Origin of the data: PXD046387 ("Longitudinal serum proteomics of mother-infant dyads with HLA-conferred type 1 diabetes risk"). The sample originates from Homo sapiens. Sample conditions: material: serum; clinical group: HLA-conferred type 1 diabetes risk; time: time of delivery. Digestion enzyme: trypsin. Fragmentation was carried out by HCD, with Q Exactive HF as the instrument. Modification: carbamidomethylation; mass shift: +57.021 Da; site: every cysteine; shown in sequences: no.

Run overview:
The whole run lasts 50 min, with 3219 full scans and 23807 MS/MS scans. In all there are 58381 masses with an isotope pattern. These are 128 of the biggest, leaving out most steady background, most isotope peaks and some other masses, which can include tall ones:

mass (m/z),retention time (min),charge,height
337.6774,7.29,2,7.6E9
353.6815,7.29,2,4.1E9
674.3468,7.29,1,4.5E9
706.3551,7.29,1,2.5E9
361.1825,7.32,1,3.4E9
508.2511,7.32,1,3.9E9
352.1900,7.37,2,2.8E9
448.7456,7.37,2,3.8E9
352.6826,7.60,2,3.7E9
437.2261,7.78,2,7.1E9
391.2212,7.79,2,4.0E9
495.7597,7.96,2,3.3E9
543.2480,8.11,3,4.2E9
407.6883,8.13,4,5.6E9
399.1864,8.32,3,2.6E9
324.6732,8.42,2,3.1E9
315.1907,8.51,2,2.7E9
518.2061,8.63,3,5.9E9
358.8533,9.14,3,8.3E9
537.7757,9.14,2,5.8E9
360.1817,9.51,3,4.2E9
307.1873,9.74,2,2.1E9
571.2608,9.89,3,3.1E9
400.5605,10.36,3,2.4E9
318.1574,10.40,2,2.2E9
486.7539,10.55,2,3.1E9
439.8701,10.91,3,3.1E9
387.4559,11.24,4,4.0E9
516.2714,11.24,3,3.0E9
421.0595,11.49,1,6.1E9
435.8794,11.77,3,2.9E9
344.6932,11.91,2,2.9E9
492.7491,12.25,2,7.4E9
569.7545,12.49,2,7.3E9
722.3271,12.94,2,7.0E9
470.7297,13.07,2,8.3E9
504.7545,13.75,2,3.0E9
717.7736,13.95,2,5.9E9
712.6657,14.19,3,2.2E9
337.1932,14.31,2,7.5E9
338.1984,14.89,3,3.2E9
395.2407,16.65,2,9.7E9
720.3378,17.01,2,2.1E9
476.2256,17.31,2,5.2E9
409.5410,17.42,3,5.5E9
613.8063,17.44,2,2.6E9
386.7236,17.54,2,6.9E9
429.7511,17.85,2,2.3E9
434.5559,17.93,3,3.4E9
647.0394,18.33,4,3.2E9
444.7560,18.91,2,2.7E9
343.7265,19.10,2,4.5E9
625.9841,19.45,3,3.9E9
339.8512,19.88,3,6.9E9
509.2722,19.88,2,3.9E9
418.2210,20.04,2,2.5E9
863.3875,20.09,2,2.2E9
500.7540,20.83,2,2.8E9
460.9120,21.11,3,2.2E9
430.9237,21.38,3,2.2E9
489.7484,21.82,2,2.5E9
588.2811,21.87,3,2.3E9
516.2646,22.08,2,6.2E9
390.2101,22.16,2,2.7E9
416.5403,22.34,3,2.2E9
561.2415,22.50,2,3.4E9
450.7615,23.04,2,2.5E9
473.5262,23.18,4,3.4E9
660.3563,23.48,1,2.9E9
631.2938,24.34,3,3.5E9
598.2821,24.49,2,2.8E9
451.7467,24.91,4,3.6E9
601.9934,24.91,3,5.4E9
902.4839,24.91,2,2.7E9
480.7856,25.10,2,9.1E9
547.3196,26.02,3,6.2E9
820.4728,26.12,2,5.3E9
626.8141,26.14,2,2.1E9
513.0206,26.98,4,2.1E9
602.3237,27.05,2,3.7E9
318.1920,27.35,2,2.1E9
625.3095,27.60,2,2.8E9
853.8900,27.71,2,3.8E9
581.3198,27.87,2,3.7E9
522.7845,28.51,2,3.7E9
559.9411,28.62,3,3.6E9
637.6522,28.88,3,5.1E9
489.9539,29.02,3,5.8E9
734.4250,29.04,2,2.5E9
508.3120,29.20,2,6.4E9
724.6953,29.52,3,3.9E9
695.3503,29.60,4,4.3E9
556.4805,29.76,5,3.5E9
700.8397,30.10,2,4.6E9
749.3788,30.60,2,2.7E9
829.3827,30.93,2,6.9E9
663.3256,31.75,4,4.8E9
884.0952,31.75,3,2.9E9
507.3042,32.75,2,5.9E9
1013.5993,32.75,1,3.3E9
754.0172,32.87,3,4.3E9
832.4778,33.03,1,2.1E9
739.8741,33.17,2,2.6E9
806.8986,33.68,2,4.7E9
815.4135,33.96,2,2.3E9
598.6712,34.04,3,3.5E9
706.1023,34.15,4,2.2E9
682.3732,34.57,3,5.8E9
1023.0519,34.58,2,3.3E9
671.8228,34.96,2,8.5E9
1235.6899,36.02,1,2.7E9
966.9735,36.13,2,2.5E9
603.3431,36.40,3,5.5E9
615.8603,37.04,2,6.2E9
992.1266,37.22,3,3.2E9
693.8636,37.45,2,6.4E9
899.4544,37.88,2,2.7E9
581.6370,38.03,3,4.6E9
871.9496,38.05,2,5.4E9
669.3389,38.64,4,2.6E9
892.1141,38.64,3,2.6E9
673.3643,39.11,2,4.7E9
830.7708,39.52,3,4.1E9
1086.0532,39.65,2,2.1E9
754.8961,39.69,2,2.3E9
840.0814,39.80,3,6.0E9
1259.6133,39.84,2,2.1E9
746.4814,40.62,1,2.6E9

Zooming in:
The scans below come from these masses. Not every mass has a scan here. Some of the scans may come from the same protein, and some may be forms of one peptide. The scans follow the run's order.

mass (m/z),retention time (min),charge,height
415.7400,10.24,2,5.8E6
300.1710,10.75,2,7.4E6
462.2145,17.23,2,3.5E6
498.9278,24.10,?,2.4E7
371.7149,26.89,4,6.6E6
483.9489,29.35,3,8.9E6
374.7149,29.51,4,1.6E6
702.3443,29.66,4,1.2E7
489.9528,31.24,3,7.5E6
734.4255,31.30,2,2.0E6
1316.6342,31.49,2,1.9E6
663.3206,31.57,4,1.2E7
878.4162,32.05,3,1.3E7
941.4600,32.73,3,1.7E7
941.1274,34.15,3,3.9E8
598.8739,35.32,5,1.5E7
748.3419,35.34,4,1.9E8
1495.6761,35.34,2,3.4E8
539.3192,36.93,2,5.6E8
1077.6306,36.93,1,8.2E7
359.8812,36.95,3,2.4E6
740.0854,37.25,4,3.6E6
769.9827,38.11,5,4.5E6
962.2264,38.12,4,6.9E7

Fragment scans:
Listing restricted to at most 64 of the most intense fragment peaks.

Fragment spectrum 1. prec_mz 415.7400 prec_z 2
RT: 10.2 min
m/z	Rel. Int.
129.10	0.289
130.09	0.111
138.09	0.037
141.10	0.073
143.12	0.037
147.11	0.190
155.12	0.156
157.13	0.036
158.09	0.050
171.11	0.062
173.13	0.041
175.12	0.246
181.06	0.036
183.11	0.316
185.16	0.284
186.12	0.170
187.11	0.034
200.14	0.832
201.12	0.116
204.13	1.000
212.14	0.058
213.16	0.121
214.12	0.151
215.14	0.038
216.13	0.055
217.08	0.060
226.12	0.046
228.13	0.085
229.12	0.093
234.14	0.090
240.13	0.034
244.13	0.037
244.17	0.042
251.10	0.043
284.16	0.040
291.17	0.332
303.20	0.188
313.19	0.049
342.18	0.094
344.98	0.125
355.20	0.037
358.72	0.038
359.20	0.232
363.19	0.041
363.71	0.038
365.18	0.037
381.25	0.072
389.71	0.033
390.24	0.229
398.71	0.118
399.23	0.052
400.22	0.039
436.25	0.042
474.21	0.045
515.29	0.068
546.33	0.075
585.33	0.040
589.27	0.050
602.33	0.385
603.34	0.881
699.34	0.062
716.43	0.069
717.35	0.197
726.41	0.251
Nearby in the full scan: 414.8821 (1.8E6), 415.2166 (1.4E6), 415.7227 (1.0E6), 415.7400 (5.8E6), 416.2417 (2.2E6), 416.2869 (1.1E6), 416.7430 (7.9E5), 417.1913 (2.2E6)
Best hit: NLGK[Formyl]VGSK - 90%
Annotation:
- y6, 603.34
- a2, 200.14
- y3, 291.17
- y1-H2O, 129.10
- y4, 390.24
- y1, 147.11
- y1-NH3, 130.09
- y2, 234.14
- b2, 228.13
- y5, 546.33
- y7, 716.43
- y2-H2O, 216.13
- int(GK[Formyl]V), 313.19
- int(VGS-H2O), 226.12
- y6-H2O, 585.33
- int(K[Formyl]VGS), 400.22
- y7++, 358.72
- int(VGS), 244.13
- y4-NH3++, 187.11

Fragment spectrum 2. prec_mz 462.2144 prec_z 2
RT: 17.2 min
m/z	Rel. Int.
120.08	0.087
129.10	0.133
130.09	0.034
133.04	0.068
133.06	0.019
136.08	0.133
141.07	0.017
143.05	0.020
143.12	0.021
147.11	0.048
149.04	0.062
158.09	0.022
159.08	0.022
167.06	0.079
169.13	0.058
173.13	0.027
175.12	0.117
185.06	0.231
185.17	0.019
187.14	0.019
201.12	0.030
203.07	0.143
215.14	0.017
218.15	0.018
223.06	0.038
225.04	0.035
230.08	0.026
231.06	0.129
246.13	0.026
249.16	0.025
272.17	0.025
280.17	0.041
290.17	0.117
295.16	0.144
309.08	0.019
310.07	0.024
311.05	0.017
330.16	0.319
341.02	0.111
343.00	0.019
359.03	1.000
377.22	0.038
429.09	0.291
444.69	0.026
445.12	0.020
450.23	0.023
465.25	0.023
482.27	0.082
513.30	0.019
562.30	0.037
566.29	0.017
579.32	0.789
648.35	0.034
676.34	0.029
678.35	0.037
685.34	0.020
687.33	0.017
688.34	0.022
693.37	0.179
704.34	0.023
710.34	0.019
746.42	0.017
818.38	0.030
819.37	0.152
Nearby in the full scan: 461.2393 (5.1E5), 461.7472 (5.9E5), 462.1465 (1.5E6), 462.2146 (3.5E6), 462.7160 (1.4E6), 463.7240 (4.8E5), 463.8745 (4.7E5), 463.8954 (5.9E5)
Best hit: DDNPN[Ammonia-loss]LPR - 75%; alternatively other - 25%
Annotation:
- y5, 579.32
- y6, 693.37
- a2, 203.07
- b2, 231.06
- y1, 175.12
- y5++, 290.17
- y4, 482.27
- y5-NH3, 562.30
- y6-NH3, 676.34
- y2, 272.17
- y4-NH3, 465.25
- y1-NH3, 158.09

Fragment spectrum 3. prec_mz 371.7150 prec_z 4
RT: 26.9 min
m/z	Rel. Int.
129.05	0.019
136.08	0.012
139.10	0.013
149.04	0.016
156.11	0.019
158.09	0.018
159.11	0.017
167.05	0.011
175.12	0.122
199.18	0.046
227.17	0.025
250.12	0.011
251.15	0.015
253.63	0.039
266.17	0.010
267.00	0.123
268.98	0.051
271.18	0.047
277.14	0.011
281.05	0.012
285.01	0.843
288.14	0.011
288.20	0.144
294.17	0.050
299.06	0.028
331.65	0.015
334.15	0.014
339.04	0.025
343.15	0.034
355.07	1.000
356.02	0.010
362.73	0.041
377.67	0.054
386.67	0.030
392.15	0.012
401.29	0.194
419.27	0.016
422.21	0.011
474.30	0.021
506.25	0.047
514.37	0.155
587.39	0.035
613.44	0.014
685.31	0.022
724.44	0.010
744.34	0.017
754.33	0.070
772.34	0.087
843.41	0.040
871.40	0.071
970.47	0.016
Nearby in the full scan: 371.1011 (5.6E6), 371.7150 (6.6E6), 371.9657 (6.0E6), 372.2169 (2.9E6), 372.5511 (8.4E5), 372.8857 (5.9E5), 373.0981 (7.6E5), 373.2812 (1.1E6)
Best hit: none found

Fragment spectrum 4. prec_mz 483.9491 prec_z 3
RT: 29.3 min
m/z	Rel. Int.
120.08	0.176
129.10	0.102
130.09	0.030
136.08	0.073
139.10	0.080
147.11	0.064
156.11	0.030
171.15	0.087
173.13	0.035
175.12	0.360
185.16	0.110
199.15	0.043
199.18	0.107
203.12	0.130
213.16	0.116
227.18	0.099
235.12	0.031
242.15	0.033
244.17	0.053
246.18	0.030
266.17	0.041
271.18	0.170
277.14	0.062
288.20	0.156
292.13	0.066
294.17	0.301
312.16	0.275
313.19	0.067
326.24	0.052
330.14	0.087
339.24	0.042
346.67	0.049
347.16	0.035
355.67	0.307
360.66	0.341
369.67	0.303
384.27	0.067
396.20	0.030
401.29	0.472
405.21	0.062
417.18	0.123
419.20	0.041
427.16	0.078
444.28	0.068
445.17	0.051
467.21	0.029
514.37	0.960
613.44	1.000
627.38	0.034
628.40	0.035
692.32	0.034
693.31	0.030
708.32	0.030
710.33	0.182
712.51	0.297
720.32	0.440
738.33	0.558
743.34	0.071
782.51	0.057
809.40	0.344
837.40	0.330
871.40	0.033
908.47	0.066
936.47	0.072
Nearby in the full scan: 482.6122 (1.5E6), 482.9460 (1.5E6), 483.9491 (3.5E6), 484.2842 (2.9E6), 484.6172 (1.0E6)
Best hit: RHPD[Dehydrated]YSVVLLLR - 75%; alternatively RHPDYS[Dehydrated]VVLLLR - 15%; alternatively other - 10%
The peaks do not settle the modification site.
Annotation (first sequence):
- y5, 613.44
- y4, 514.37
- b6, 738.33
- y3, 401.29
- b6-H2O, 720.32
- y1, 175.12
- a7, 809.40
- b6-H2O++, 360.66
- b7, 837.40
- b6++, 369.67
- b2, 294.17
- y6, 712.51
- a6, 710.33
- y2-NH3, 271.18
- y2, 288.20
- int(VL), 213.16
- int(VL-CO), 185.16
- int(LL-CO), 199.18
- int(LL), 227.18
- int(VV-CO), 171.15
- imm(Y), 136.08
- b8, 936.47
- a8, 908.47
- b2-NH3, 277.14
- y7-NH3, 782.51
- int(VLL), 326.24
- int(PD[Dehydrated]YS), 445.17
- int(VV), 199.15
- b7++, 419.20
- a2, 266.17

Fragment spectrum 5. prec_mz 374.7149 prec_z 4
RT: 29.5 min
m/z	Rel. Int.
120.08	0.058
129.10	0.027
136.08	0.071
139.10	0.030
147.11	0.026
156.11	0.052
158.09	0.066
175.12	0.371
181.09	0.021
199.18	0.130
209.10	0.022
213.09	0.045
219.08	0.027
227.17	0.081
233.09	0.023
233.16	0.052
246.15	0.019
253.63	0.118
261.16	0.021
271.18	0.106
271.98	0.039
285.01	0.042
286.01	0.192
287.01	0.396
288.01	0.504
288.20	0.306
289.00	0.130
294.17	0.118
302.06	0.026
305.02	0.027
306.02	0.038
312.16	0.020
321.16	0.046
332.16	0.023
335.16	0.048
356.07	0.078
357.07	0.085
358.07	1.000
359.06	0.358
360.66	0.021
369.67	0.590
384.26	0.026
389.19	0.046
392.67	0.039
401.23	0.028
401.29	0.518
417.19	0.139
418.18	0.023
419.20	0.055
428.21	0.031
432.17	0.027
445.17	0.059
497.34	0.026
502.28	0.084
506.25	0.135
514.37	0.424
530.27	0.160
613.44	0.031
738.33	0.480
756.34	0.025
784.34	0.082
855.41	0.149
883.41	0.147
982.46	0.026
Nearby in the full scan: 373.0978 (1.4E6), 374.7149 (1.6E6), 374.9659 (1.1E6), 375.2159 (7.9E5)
Best hit: RHPDYS[Formyl]VVLLLR - 85%; alternatively other - 15%
Annotation:
- y3, 401.29
- y4, 514.37
- y1, 175.12
- y2, 288.20
- a7, 855.41
- b7, 883.41
- b4, 506.25
- b2, 294.17
- b4++, 253.63
- y2-NH3, 271.18
- b6, 784.34
- imm(Y), 136.08
- y1-NH3, 158.09
- b5++, 335.16
- b6++, 392.67
- y5, 613.44
- b8, 982.46
- y3-NH3, 384.26
- y4-NH3, 497.34
- a6, 756.34

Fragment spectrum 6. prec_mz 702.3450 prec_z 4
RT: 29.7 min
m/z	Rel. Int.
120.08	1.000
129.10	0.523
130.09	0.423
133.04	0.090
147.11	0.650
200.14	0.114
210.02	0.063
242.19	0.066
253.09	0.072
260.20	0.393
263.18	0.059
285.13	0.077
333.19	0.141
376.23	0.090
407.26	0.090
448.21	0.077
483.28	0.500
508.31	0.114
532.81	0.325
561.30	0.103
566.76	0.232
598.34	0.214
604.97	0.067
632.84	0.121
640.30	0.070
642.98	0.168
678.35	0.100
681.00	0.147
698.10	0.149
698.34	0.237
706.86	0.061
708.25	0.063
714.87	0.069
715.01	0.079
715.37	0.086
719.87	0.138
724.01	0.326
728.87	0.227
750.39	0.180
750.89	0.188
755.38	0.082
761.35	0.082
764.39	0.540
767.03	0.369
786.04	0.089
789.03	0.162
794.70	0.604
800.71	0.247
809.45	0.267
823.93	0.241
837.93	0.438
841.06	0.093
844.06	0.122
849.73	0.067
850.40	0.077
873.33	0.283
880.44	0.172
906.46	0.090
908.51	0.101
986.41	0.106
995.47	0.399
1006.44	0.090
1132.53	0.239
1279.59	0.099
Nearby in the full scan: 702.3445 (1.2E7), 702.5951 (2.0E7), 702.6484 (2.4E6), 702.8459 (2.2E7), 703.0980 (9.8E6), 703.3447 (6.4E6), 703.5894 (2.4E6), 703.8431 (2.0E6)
Best hit: RLVRPEVDVMCTAFHDNEETFLK - 99%
Annotation:
- imm(F), 120.08
- y1, 147.11
- b13++, 764.39
- y1-H2O, 129.10
- b8++, 483.28
- b14++, 837.93
- y1-NH3, 130.09
- y8, 995.47
- y2, 260.20
- b19+++, 767.03
- b18+++, 724.01
- b9++, 532.81
- b20+++, 800.71
- y9, 1132.53
- y9++, 566.76
- b12++, 728.87
- b10++, 598.34
- y7, 880.44
- b16+++, 642.98
- b17+++, 681.00
- b12-H2O++, 719.87
- y4, 508.31
- b11++, 678.35
- y10, 1279.59
- y3, 407.26
- b15++, 906.46
- b6++, 376.23
- imm(C(cam)), 133.04
- b13-H2O++, 755.38
- int(FH), 285.13
- int(HD), 253.09
- y10++, 640.30
- b21+++, 849.73
- y2-H2O, 242.19
- b4++, 263.18

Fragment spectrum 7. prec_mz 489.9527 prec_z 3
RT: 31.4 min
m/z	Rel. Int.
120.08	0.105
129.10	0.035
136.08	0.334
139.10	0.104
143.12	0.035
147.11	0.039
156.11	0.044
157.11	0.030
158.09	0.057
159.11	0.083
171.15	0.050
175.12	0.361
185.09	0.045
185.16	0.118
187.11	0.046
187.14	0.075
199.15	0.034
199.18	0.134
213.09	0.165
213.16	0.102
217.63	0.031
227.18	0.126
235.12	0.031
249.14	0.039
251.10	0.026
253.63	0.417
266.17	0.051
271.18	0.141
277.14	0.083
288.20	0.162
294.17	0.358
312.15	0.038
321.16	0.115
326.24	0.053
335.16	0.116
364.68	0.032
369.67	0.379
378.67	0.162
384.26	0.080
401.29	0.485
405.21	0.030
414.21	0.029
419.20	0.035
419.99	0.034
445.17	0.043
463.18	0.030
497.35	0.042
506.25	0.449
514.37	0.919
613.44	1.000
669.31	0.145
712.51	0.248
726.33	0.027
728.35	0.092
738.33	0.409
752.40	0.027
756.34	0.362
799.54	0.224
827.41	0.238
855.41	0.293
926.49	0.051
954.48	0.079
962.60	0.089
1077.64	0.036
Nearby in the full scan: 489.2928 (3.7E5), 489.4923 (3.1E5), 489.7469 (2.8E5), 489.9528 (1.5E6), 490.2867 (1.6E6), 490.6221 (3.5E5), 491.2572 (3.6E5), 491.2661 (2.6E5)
Relative to scan 5, the neutral mass is about 27.99 Da lighter. Shared peaks include scan 5's b4, b4++, b5++, y1, y2, y3, y4 and y5. Shifted by that mass, divided by the ion's charge: that scan's b6 to 756.34, b6++ to 378.67, b7 to 855.41, b8 to 954.48.
Best hit: RHPDYSVVLLLR - 99%
Annotation:
- y5, 613.44
- y4, 514.37
- y3, 401.29
- b4, 506.25
- b4++, 253.63
- b6-H2O, 738.33
- b6-H2O++, 369.67
- b6, 756.34
- y1, 175.12
- b2, 294.17
- imm(Y), 136.08
- b7, 855.41
- y6, 712.51
- a7, 827.41
- y7, 799.54
- int(PD), 213.09
- b6++, 378.67
- y2, 288.20
- b5, 669.31
- y2-NH3, 271.18
- int(LL-CO), 199.18
- int(LL), 227.18
- int(VL-CO), 185.16
- b5++, 335.16
- int(VL), 213.16
- a6, 728.35
- y8, 962.60
- b2-NH3, 277.14
- y3-NH3, 384.26
- b8, 954.48
- y1-NH3, 158.09
- int(VLL), 326.24
- a2, 266.17
- a8, 926.49
- int(VV-CO), 171.15
- b3-H2O++, 187.11
- int(PD-CO), 185.09
- y4-NH3, 497.35
- y9, 1077.64
- b7-H2O++, 419.20
- int(VV), 199.15
- int(HP), 235.12
- int(PDYS), 463.18
- y1-H2O, 157.11
- int(YS), 251.10

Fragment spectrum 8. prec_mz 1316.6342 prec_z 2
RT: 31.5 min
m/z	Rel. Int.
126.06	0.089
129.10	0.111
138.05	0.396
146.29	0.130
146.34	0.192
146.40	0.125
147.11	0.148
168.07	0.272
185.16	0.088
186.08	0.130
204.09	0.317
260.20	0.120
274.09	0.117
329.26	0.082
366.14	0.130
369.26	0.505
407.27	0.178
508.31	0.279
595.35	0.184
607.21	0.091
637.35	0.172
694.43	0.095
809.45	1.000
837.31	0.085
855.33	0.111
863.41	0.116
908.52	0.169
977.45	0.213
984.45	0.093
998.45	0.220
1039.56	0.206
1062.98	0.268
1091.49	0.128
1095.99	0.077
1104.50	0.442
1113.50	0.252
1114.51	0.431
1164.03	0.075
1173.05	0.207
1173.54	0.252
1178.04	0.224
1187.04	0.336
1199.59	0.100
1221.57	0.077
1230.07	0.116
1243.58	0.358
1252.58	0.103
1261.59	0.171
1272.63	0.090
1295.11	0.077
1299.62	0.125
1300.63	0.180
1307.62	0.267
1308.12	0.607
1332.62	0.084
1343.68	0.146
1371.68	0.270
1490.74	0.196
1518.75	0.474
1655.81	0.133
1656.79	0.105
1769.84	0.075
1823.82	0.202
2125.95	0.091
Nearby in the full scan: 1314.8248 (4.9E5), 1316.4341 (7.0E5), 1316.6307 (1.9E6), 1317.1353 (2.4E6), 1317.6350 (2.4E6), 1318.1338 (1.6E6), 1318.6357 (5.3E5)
Relative to scan 6, the neutral mass is about 174.10 Da lighter. Recurring here: that scan's y1, y2, y3 and y4.
Best hit: LVRPEVDVMCTAFHD[Dehydrated]NEETFLK - 85%; alternatively LVRPEVDVMCTAFHDNE[Dehydrated]ETFLK - 5%
The peaks do not settle the modification site.
Annotation (first sequence):
- b7, 809.45
- p-NH3++, 1308.12
- b3, 369.26
- b13, 1518.75
- b19-H2O++, 1104.50
- y9, 1114.51
- b21++, 1243.58
- b20++, 1187.04
- y4, 508.31
- b12, 1371.68
- b18++, 1062.98
- p-H2O++, 1307.62
- b19++, 1113.50
- b20-H2O++, 1178.04
- b17++, 998.45
- y8, 977.45
- b9, 1039.56
- y15, 1823.82
- b5, 595.35
- b11, 1300.63
- y3, 407.27
- y5, 637.35
- y10, 1261.59
- b8, 908.52
- y1, 147.11
- a12, 1343.68
- b14, 1655.81
- y2, 260.20
- y7-NH3, 863.41
- y1-H2O, 129.10
- b10, 1199.59
- b6, 694.43
- a2, 185.16
- y11, 1332.62

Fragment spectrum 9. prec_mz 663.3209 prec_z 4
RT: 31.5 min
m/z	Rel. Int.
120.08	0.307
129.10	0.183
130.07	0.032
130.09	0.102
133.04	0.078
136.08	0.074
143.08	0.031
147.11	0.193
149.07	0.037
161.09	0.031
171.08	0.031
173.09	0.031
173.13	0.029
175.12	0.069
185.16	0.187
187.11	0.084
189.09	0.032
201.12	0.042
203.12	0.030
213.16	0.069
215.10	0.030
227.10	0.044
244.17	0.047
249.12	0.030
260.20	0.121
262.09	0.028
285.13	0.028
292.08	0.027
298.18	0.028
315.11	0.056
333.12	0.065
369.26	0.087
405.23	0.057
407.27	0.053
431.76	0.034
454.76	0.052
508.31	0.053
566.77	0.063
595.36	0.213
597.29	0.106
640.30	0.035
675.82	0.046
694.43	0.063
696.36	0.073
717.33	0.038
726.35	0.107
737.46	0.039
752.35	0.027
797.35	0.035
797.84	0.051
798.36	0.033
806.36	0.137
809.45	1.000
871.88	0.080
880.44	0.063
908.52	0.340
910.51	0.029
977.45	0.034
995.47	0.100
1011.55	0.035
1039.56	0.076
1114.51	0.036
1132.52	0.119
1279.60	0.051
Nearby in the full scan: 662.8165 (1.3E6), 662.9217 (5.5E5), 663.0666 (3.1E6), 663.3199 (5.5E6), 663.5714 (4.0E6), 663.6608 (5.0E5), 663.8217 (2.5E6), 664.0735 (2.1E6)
Relative to scan 8, the neutral mass is about 18.00 Da heavier. Recurring here: that scan's b6, b7, b8, b9, y1, y2, y3 and y4. Shifted by that mass: that scan's y8 to 995.47, y9 to 1132.52, y10 to 1279.60.
Best hit: LVRPEVDVMCTAFHDNEETFLK - 99%
Annotation:
- b7, 809.45
- b8, 908.52
- imm(F), 120.08
- b5, 595.36
- y1, 147.11
- a2, 185.16
- y1-H2O, 129.10
- y13++, 806.36
- y2, 260.20
- y9, 1132.52
- y12++, 726.35
- y1-NH3, 130.09
- y8, 995.47
- b3, 369.26
- int(VD-CO), 187.11
- y14++, 871.88
- imm(C(cam)), 133.04
- b9, 1039.56
- b2, 213.16
- int(CTA), 333.12
- b6, 694.43
- y9++, 566.77
- y7, 880.44
- b7++, 405.23
- int(CTA-H2O), 315.11
- y4, 508.31
- y3, 407.27
- b8++, 454.76
- y10, 1279.60
- y13-NH3++, 797.84
- y11++, 675.82
- int(PE), 227.10
- y12-H2O++, 717.33
- y9-H2O, 1114.51
- y10++, 640.30
- y13-H2O++, 797.35
- y8-H2O, 977.45
- int(TA), 173.09
- int(TF), 249.12
- int(VD), 215.10
- b5++, 298.18
- int(CT), 262.09
- int(FH), 285.13
- int(MC), 292.08

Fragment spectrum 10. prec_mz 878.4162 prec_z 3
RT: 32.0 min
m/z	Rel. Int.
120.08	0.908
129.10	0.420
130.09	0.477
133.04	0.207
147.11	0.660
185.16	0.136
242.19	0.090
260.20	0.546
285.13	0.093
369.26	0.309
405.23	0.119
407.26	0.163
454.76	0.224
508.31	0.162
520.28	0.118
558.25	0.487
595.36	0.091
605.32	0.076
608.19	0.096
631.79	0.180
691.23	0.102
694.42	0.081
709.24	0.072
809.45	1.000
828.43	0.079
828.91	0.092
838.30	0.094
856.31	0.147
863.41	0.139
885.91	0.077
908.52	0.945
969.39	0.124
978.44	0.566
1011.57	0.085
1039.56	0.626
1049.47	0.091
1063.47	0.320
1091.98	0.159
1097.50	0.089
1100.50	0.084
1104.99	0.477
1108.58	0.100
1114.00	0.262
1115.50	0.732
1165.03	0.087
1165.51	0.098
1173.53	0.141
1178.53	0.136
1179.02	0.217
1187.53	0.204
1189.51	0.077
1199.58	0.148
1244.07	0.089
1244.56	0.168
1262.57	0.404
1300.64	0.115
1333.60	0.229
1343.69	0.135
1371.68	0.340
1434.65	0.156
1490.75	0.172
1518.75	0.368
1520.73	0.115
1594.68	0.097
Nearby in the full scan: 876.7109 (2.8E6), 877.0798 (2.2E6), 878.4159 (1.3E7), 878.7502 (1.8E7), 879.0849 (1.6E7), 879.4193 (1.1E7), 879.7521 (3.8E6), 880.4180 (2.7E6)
Compared with scan 9, the neutral mass is about 17.03 Da lighter. The peaks in common include that scan's b7++, b8, b8++, b9, y1, y2, y3 and y4. Shifted by that mass, divided by the ion's charge: scan 9's y7 to 863.41, y8 to 978.44, y9 to 1115.50, y9++ to 558.25, y10 to 1262.57.
Best hit: LVRPEVDVMCTAFHDN[Ammonia-loss]EETFLK - 70%; alternatively other - 30%
Annotation:
- b7, 809.45
- b8, 908.52
- imm(F), 120.08
- y9, 1115.50
- y1, 147.11
- b9, 1039.56
- y8, 978.44
- y2, 260.20
- y9++, 558.25
- b19-H2O++, 1104.99
- y1-NH3, 130.09
- y1-H2O, 129.10
- y10, 1262.57
- b13, 1518.75
- b12, 1371.68
- b18++, 1063.47
- b3, 369.26
- b19++, 1114.00
- y11, 1333.60
- b8++, 454.76
- b20-NH3++, 1179.02
- imm(C(cam)), 133.04
- b20++, 1187.53
- y10++, 631.79
- a13, 1490.75
- y10-H2O, 1244.56
- y3, 407.26
- y4, 508.31
- y12, 1434.65
- b10, 1199.58
- y7, 863.41
- a2, 185.16
- a12, 1343.69
- b7++, 405.23
- b9++, 520.28
- b11, 1300.64
- y13, 1594.68
- int(FH), 285.13
- b5, 595.36
- y2-H2O, 242.19
- b21++, 1244.07
- a9, 1011.57
- b6, 694.42
- b15++, 885.91

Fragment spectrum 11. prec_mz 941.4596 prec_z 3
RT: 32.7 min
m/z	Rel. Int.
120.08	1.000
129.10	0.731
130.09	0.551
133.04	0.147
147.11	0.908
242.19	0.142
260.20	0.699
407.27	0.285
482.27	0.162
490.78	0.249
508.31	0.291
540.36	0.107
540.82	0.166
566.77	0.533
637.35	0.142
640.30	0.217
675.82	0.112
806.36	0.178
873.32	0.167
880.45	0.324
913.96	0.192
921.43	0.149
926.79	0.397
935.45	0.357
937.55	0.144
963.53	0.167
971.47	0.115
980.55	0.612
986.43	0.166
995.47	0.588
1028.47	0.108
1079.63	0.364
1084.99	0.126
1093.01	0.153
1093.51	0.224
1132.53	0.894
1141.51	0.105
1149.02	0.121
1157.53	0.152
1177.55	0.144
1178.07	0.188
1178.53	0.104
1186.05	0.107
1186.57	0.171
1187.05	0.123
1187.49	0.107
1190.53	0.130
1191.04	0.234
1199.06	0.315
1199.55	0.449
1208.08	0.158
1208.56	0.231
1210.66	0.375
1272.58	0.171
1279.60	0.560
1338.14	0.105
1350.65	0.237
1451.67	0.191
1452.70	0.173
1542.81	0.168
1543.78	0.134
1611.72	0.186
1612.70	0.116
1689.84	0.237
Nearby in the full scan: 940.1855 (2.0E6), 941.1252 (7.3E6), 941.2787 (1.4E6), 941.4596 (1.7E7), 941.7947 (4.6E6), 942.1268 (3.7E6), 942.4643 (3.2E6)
Relative to scan 6, this peptide measures about 16.01 Da heavier. The peaks in common include scan 6's y3, y4, y7, y8, y9, y9++, y10 and y10++. Shifted by that mass, divided by the ion's charge: that scan's b9++ to 540.82.
Best hit: RLVRP[Oxidation]EVDVMCTAFHDNEETFLK - 70%; alternatively RLVRPEVDVM[Oxidation]CTAFHDNEETFLK - 30%
The peaks do not settle the modification site.
Annotation (first sequence):
- imm(F), 120.08
- y1, 147.11
- y9, 1132.53
- y1-H2O, 129.10
- y2, 260.20
- y8, 995.47
- y10, 1279.60
- y1-NH3, 130.09
- y9++, 566.77
- b20-H2O++, 1199.55
- p-H2O+++, 935.45
- y7, 880.45
- y4, 508.31
- y3, 407.27
- y11, 1350.65
- b20++, 1208.56
- b18++, 1093.51
- y10++, 640.30
- y12, 1451.67
- y13, 1611.72
- y13++, 806.36
- b8-H2O, 963.53
- b9++, 540.82
- b8-H2O++, 482.27
- imm(C(cam)), 133.04
- y2-H2O, 242.19
- y5, 637.35
- b13, 1543.78
- b18-NH3++, 1084.99
- b19-H2O++, 1149.02
- y11++, 675.82
- y17++, 1028.47

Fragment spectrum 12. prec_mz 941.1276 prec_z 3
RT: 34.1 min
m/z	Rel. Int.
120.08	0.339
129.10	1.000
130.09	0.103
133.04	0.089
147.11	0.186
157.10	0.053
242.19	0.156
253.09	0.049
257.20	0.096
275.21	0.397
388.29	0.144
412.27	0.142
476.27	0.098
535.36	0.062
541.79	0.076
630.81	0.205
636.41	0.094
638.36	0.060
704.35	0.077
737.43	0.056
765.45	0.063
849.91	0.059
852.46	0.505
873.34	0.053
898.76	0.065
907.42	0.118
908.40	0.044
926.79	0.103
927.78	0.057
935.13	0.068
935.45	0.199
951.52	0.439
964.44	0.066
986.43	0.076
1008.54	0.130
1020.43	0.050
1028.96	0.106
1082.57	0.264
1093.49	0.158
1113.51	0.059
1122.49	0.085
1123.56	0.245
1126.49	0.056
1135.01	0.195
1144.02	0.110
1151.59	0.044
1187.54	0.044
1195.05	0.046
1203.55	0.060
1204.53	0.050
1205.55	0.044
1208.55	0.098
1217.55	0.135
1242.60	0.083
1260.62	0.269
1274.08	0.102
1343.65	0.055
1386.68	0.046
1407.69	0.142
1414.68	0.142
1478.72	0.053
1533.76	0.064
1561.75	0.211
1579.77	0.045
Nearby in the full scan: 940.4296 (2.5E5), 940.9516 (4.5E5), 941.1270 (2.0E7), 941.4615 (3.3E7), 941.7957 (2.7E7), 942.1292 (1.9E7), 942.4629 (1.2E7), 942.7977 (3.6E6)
Best hit: [Carbamyl]-LVRPEVDVMCTAFHDNEETFLKK - 70%; alternatively other - 30%
Annotation:
- a1, 129.10
- b7, 852.46
- b8, 951.52
- y2, 275.21
- imm(F), 120.08
- y10, 1260.62
- b9, 1082.57
- y9, 1123.56
- b13, 1561.75
- y10++, 630.81
- p-NH3+++, 935.45
- b19-H2O++, 1135.01
- y1, 147.11
- b18++, 1093.49
- int(LK), 242.19
- y3, 388.29
- y11, 1407.69
- b12, 1414.68
- b3, 412.27
- b20++, 1217.55
- y8, 1008.54
- b15++, 907.42
- b19++, 1144.02
- b17++, 1028.96
- y1-NH3, 130.09
- b21++, 1274.08
- b20-H2O++, 1208.55
- b8++, 476.27
- y2-H2O, 257.20
- y5, 636.41
- imm(C(cam)), 133.04
- b10, 1242.60
- y11++, 704.35
- b9++, 541.79
- p-H2O+++, 935.13
- b16++, 964.44
- y6, 765.45
- y4, 535.36
- b5, 638.36
- b14++, 849.91
- b6, 737.43
- b11, 1343.65
- b1, 157.10
- y12, 1478.72
- int(HD), 253.09
- a12, 1386.68
- y13, 1579.77
- y20++, 1205.55

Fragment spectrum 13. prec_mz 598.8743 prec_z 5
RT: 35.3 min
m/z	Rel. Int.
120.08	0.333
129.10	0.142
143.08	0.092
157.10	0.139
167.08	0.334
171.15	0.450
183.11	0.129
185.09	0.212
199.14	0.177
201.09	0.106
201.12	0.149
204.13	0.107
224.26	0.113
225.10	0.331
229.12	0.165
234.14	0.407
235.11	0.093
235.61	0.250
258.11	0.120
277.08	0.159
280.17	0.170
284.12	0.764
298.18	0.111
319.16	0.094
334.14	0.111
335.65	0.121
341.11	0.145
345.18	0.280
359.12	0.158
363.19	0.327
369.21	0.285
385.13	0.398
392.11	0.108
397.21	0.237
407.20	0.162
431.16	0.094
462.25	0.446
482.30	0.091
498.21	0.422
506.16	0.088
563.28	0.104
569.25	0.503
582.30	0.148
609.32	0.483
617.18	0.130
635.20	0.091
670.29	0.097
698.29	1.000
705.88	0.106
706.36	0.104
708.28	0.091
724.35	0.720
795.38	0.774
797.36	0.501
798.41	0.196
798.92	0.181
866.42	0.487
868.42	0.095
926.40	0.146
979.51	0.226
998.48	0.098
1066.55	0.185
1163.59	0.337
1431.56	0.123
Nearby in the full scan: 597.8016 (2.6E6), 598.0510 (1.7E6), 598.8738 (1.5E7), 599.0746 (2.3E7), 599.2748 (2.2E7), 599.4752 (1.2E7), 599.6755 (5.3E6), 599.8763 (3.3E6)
Best hit: SHCIAEVENDEM[Oxidation]PADLPSLAADFVESK - 99%
Annotation:
- b6, 698.29
- y7, 795.38
- int(PAD), 284.12
- y6, 724.35
- b5, 569.25
- b7, 797.36
- y8, 866.42
- y5, 609.32
- y4, 462.25
- b4, 498.21
- y2, 234.14
- b3, 385.13
- y11, 1163.59
- int(PS-H2O), 167.08
- imm(F), 120.08
- b2, 225.10
- y3, 363.19
- int(PSLA), 369.21
- y3-H2O, 345.18
- int(PADL), 397.21
- y9, 979.51
- int(PS), 185.09
- y10, 1066.55
- int(LPS-H2O), 280.17
- int(EV), 229.12
- int(EM[Oxidation]), 277.08
- int(END), 359.12
- int(SL), 201.12
- y11++, 582.30
- b8, 926.40
- int(END-H2O), 341.11
- y1-H2O, 129.10
- int(PS-CO), 157.10
- int(SL-H2O), 183.11
- b12, 1431.56
- int(AAD), 258.11
- int(ADF), 334.14
- int(LPS), 298.18
- int(DEM[Oxidation]), 392.11
- int(AE), 201.09
- int(M[Oxidation]PAD), 431.16
- int(AA), 143.08
- int(NDEM[Oxidation]), 506.16

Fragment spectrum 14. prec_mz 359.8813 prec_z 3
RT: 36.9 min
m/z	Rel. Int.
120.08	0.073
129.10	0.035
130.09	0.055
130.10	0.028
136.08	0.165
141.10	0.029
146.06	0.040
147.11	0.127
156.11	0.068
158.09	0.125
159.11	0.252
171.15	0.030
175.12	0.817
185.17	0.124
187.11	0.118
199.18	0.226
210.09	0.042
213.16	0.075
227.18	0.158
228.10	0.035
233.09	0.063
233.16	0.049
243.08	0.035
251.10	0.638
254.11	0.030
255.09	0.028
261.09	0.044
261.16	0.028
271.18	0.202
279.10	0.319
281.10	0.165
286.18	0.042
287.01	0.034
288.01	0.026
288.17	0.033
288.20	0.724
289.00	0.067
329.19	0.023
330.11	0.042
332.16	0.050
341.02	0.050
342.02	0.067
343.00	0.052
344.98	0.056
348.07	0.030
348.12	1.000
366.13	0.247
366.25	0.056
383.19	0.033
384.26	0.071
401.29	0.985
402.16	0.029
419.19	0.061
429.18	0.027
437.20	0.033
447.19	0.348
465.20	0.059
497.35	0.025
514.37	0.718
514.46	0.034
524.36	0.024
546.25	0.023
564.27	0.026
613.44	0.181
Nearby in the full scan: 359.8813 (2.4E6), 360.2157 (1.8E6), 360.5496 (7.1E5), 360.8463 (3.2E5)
Relative to scan 7, the neutral mass is about 390.21 Da lighter. The peaks in common include that scan's y1, y2, y3, y4 and y5. Shifted by that mass: that scan's b5 to 279.10 (b2 here), b6 to 366.13 (b3 here), b7 to 465.20 (b4 here), b8 to 564.27 (b5 here).
Best hit: DYSVVLLLR - 99%
Annotation:
- b3-H2O, 348.12
- y3, 401.29
- y1, 175.12
- y2, 288.20
- y4, 514.37
- a2, 251.10
- b4-H2O, 447.19
- b2, 279.10
- int(SV-CO), 159.11
- b3, 366.13
- int(LL-CO), 199.18
- y2-NH3, 271.18
- y5, 613.44
- imm(Y), 136.08
- int(LL), 227.18
- y1-NH3, 158.09
- int(VL-CO), 185.17
- int(SV), 187.11
- int(VL), 213.16
- y3-NH3, 384.26
- b4, 465.20
- b2-H2O, 261.09
- int(SVV), 286.18
- a4, 437.20
- b5, 564.27
- y4-NH3, 497.35
- b5-H2O, 546.25

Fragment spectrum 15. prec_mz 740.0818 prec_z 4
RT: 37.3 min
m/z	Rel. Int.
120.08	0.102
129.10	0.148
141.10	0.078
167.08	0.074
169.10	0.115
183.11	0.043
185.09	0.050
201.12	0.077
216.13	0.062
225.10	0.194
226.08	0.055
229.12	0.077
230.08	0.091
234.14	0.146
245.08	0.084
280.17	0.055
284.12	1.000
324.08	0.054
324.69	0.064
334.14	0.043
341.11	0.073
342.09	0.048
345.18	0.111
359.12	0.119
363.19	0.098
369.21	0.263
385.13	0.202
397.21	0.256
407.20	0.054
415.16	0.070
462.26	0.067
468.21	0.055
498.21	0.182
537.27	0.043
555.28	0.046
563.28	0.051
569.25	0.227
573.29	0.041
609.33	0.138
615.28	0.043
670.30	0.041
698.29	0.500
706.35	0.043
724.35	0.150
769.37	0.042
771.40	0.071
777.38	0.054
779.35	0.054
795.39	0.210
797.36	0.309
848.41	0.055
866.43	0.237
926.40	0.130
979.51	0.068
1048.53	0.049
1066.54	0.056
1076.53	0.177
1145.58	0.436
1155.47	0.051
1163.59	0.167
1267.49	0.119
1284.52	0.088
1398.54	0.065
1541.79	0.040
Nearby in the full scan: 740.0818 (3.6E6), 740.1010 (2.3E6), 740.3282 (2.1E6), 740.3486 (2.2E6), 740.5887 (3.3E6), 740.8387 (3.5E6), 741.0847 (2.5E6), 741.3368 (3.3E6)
Best hit: unassigned

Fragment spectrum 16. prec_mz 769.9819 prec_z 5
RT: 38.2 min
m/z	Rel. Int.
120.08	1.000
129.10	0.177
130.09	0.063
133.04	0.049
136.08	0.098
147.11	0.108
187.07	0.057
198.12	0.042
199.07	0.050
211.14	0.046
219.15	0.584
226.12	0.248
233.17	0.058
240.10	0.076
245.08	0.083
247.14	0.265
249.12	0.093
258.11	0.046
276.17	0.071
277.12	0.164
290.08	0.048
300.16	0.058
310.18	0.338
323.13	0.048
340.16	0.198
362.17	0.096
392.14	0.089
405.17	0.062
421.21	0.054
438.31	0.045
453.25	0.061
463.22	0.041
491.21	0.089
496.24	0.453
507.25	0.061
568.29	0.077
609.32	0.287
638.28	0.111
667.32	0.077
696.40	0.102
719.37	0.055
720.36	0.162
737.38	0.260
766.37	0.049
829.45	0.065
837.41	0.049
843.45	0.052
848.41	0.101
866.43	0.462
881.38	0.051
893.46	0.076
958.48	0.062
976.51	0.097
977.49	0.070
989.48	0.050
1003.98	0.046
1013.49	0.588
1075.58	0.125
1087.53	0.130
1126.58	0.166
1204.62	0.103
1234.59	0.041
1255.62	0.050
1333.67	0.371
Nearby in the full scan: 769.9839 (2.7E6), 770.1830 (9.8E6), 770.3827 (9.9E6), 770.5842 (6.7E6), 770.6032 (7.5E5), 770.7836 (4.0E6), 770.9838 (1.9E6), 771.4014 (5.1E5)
Best hit: VFDEFKPLVEEPQNLIK[Hex]QNCELFEQLGEYK - 85%; alternatively other - 15%
Annotation:
- imm(F), 120.08
- y8, 1013.49
- a2, 219.15
- y7, 866.43
- y4, 496.24
- b11, 1333.67
- y2, 310.18
- y5, 609.32
- b2, 247.14
- y6, 737.38
- int(PQ), 226.12
- int(PQN), 340.16
- y1-H2O, 129.10
- y9, 1126.58
- int(EF), 277.12
- y6-NH3, 720.36
- y16++, 1087.53
- b9, 1075.58
- b5, 638.28
- y1, 147.11
- b10, 1204.62
- y7-H2O, 848.41
- imm(Y), 136.08
- b8, 976.51
- b3, 362.17
- int(EF-CO), 249.12
- int(FDE), 392.14
- b4, 491.21
- int(DE), 245.08
- int(PLVEE), 568.29
- b15++, 893.46
- int(EQ-H2O), 240.10
- int(FK), 276.17
- y1-NH3, 130.09
- int(FEQ), 405.17
- y8++, 507.25
- int(PQNL), 453.25
- int(LGE), 300.16
- int(GE), 187.07
- y6-H2O, 719.37
- y3-H2O, 421.21
- y10, 1255.62
- b6, 766.37
- imm(C(cam)), 133.04
- int(CE), 290.08
- int(PL), 211.14
- int(EQ), 258.11
- int(KPLV), 438.31
- int(PQ-CO), 198.12
- a4, 463.22

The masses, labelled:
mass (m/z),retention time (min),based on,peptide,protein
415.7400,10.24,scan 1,NLGK[Formyl]VGSK,ALB
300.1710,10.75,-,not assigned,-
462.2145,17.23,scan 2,DDNPN[Ammonia-loss]LPR (uncertain),"ALB, if the peptide is right"
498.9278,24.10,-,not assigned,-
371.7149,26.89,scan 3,not assigned,-
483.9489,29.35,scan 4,RHPD[Dehydrated]YSVVLLLR (site uncertain),ALB
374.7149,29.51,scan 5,RHPDYS[Formyl]VVLLLR,ALB
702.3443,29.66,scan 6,RLVRPEVDVMCTAFHDNEETFLK,ALB
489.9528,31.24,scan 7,RHPDYSVVLLLR,ALB
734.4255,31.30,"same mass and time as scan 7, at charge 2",RHPDYSVVLLLR,ALB
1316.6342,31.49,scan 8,LVRPEVDVMCTAFHD[Dehydrated]NEETFLK (site uncertain),ALB
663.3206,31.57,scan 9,LVRPEVDVMCTAFHDNEETFLK,ALB
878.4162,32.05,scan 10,LVRPEVDVMCTAFHDN[Ammonia-loss]EETFLK (uncertain),"ALB, if the peptide is right"
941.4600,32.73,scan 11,RLVRP[Oxidation]EVDVMCTAFHDNEETFLK (site uncertain),ALB
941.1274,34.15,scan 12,[Carbamyl]-LVRPEVDVMCTAFHDNEETFLKK (uncertain),"ALB, if the peptide is right"
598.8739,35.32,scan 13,SHCIAEVENDEM[Oxidation]PADLPSLAADFVESK,ALB
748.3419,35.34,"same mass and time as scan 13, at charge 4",SHCIAEVENDEM[Oxidation]PADLPSLAADFVESK,ALB
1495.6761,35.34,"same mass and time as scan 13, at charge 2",SHCIAEVENDEM[Oxidation]PADLPSLAADFVESK,ALB
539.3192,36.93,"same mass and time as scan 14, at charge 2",DYSVVLLLR,ALB
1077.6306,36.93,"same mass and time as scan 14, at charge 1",DYSVVLLLR,ALB
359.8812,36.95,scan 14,DYSVVLLLR,ALB
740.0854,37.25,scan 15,not assigned,-
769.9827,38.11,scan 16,VFDEFKPLVEEPQNLIK[Hex]QNCELFEQLGEYK,ALB
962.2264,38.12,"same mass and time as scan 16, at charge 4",VFDEFKPLVEEPQNLIK[Hex]QNCELFEQLGEYK,ALB

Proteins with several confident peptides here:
- Scans 1, 4, 5, 6, 7, 8, 9, 11, 13, 14 and 16: 7 peptides of Albumin (ALB, P02768). These scans cover residues 138-160, 311-337, 361-372, 397-426 and 453-460 of its 609 residues. Scans 2, 10 and 12 may belong here too.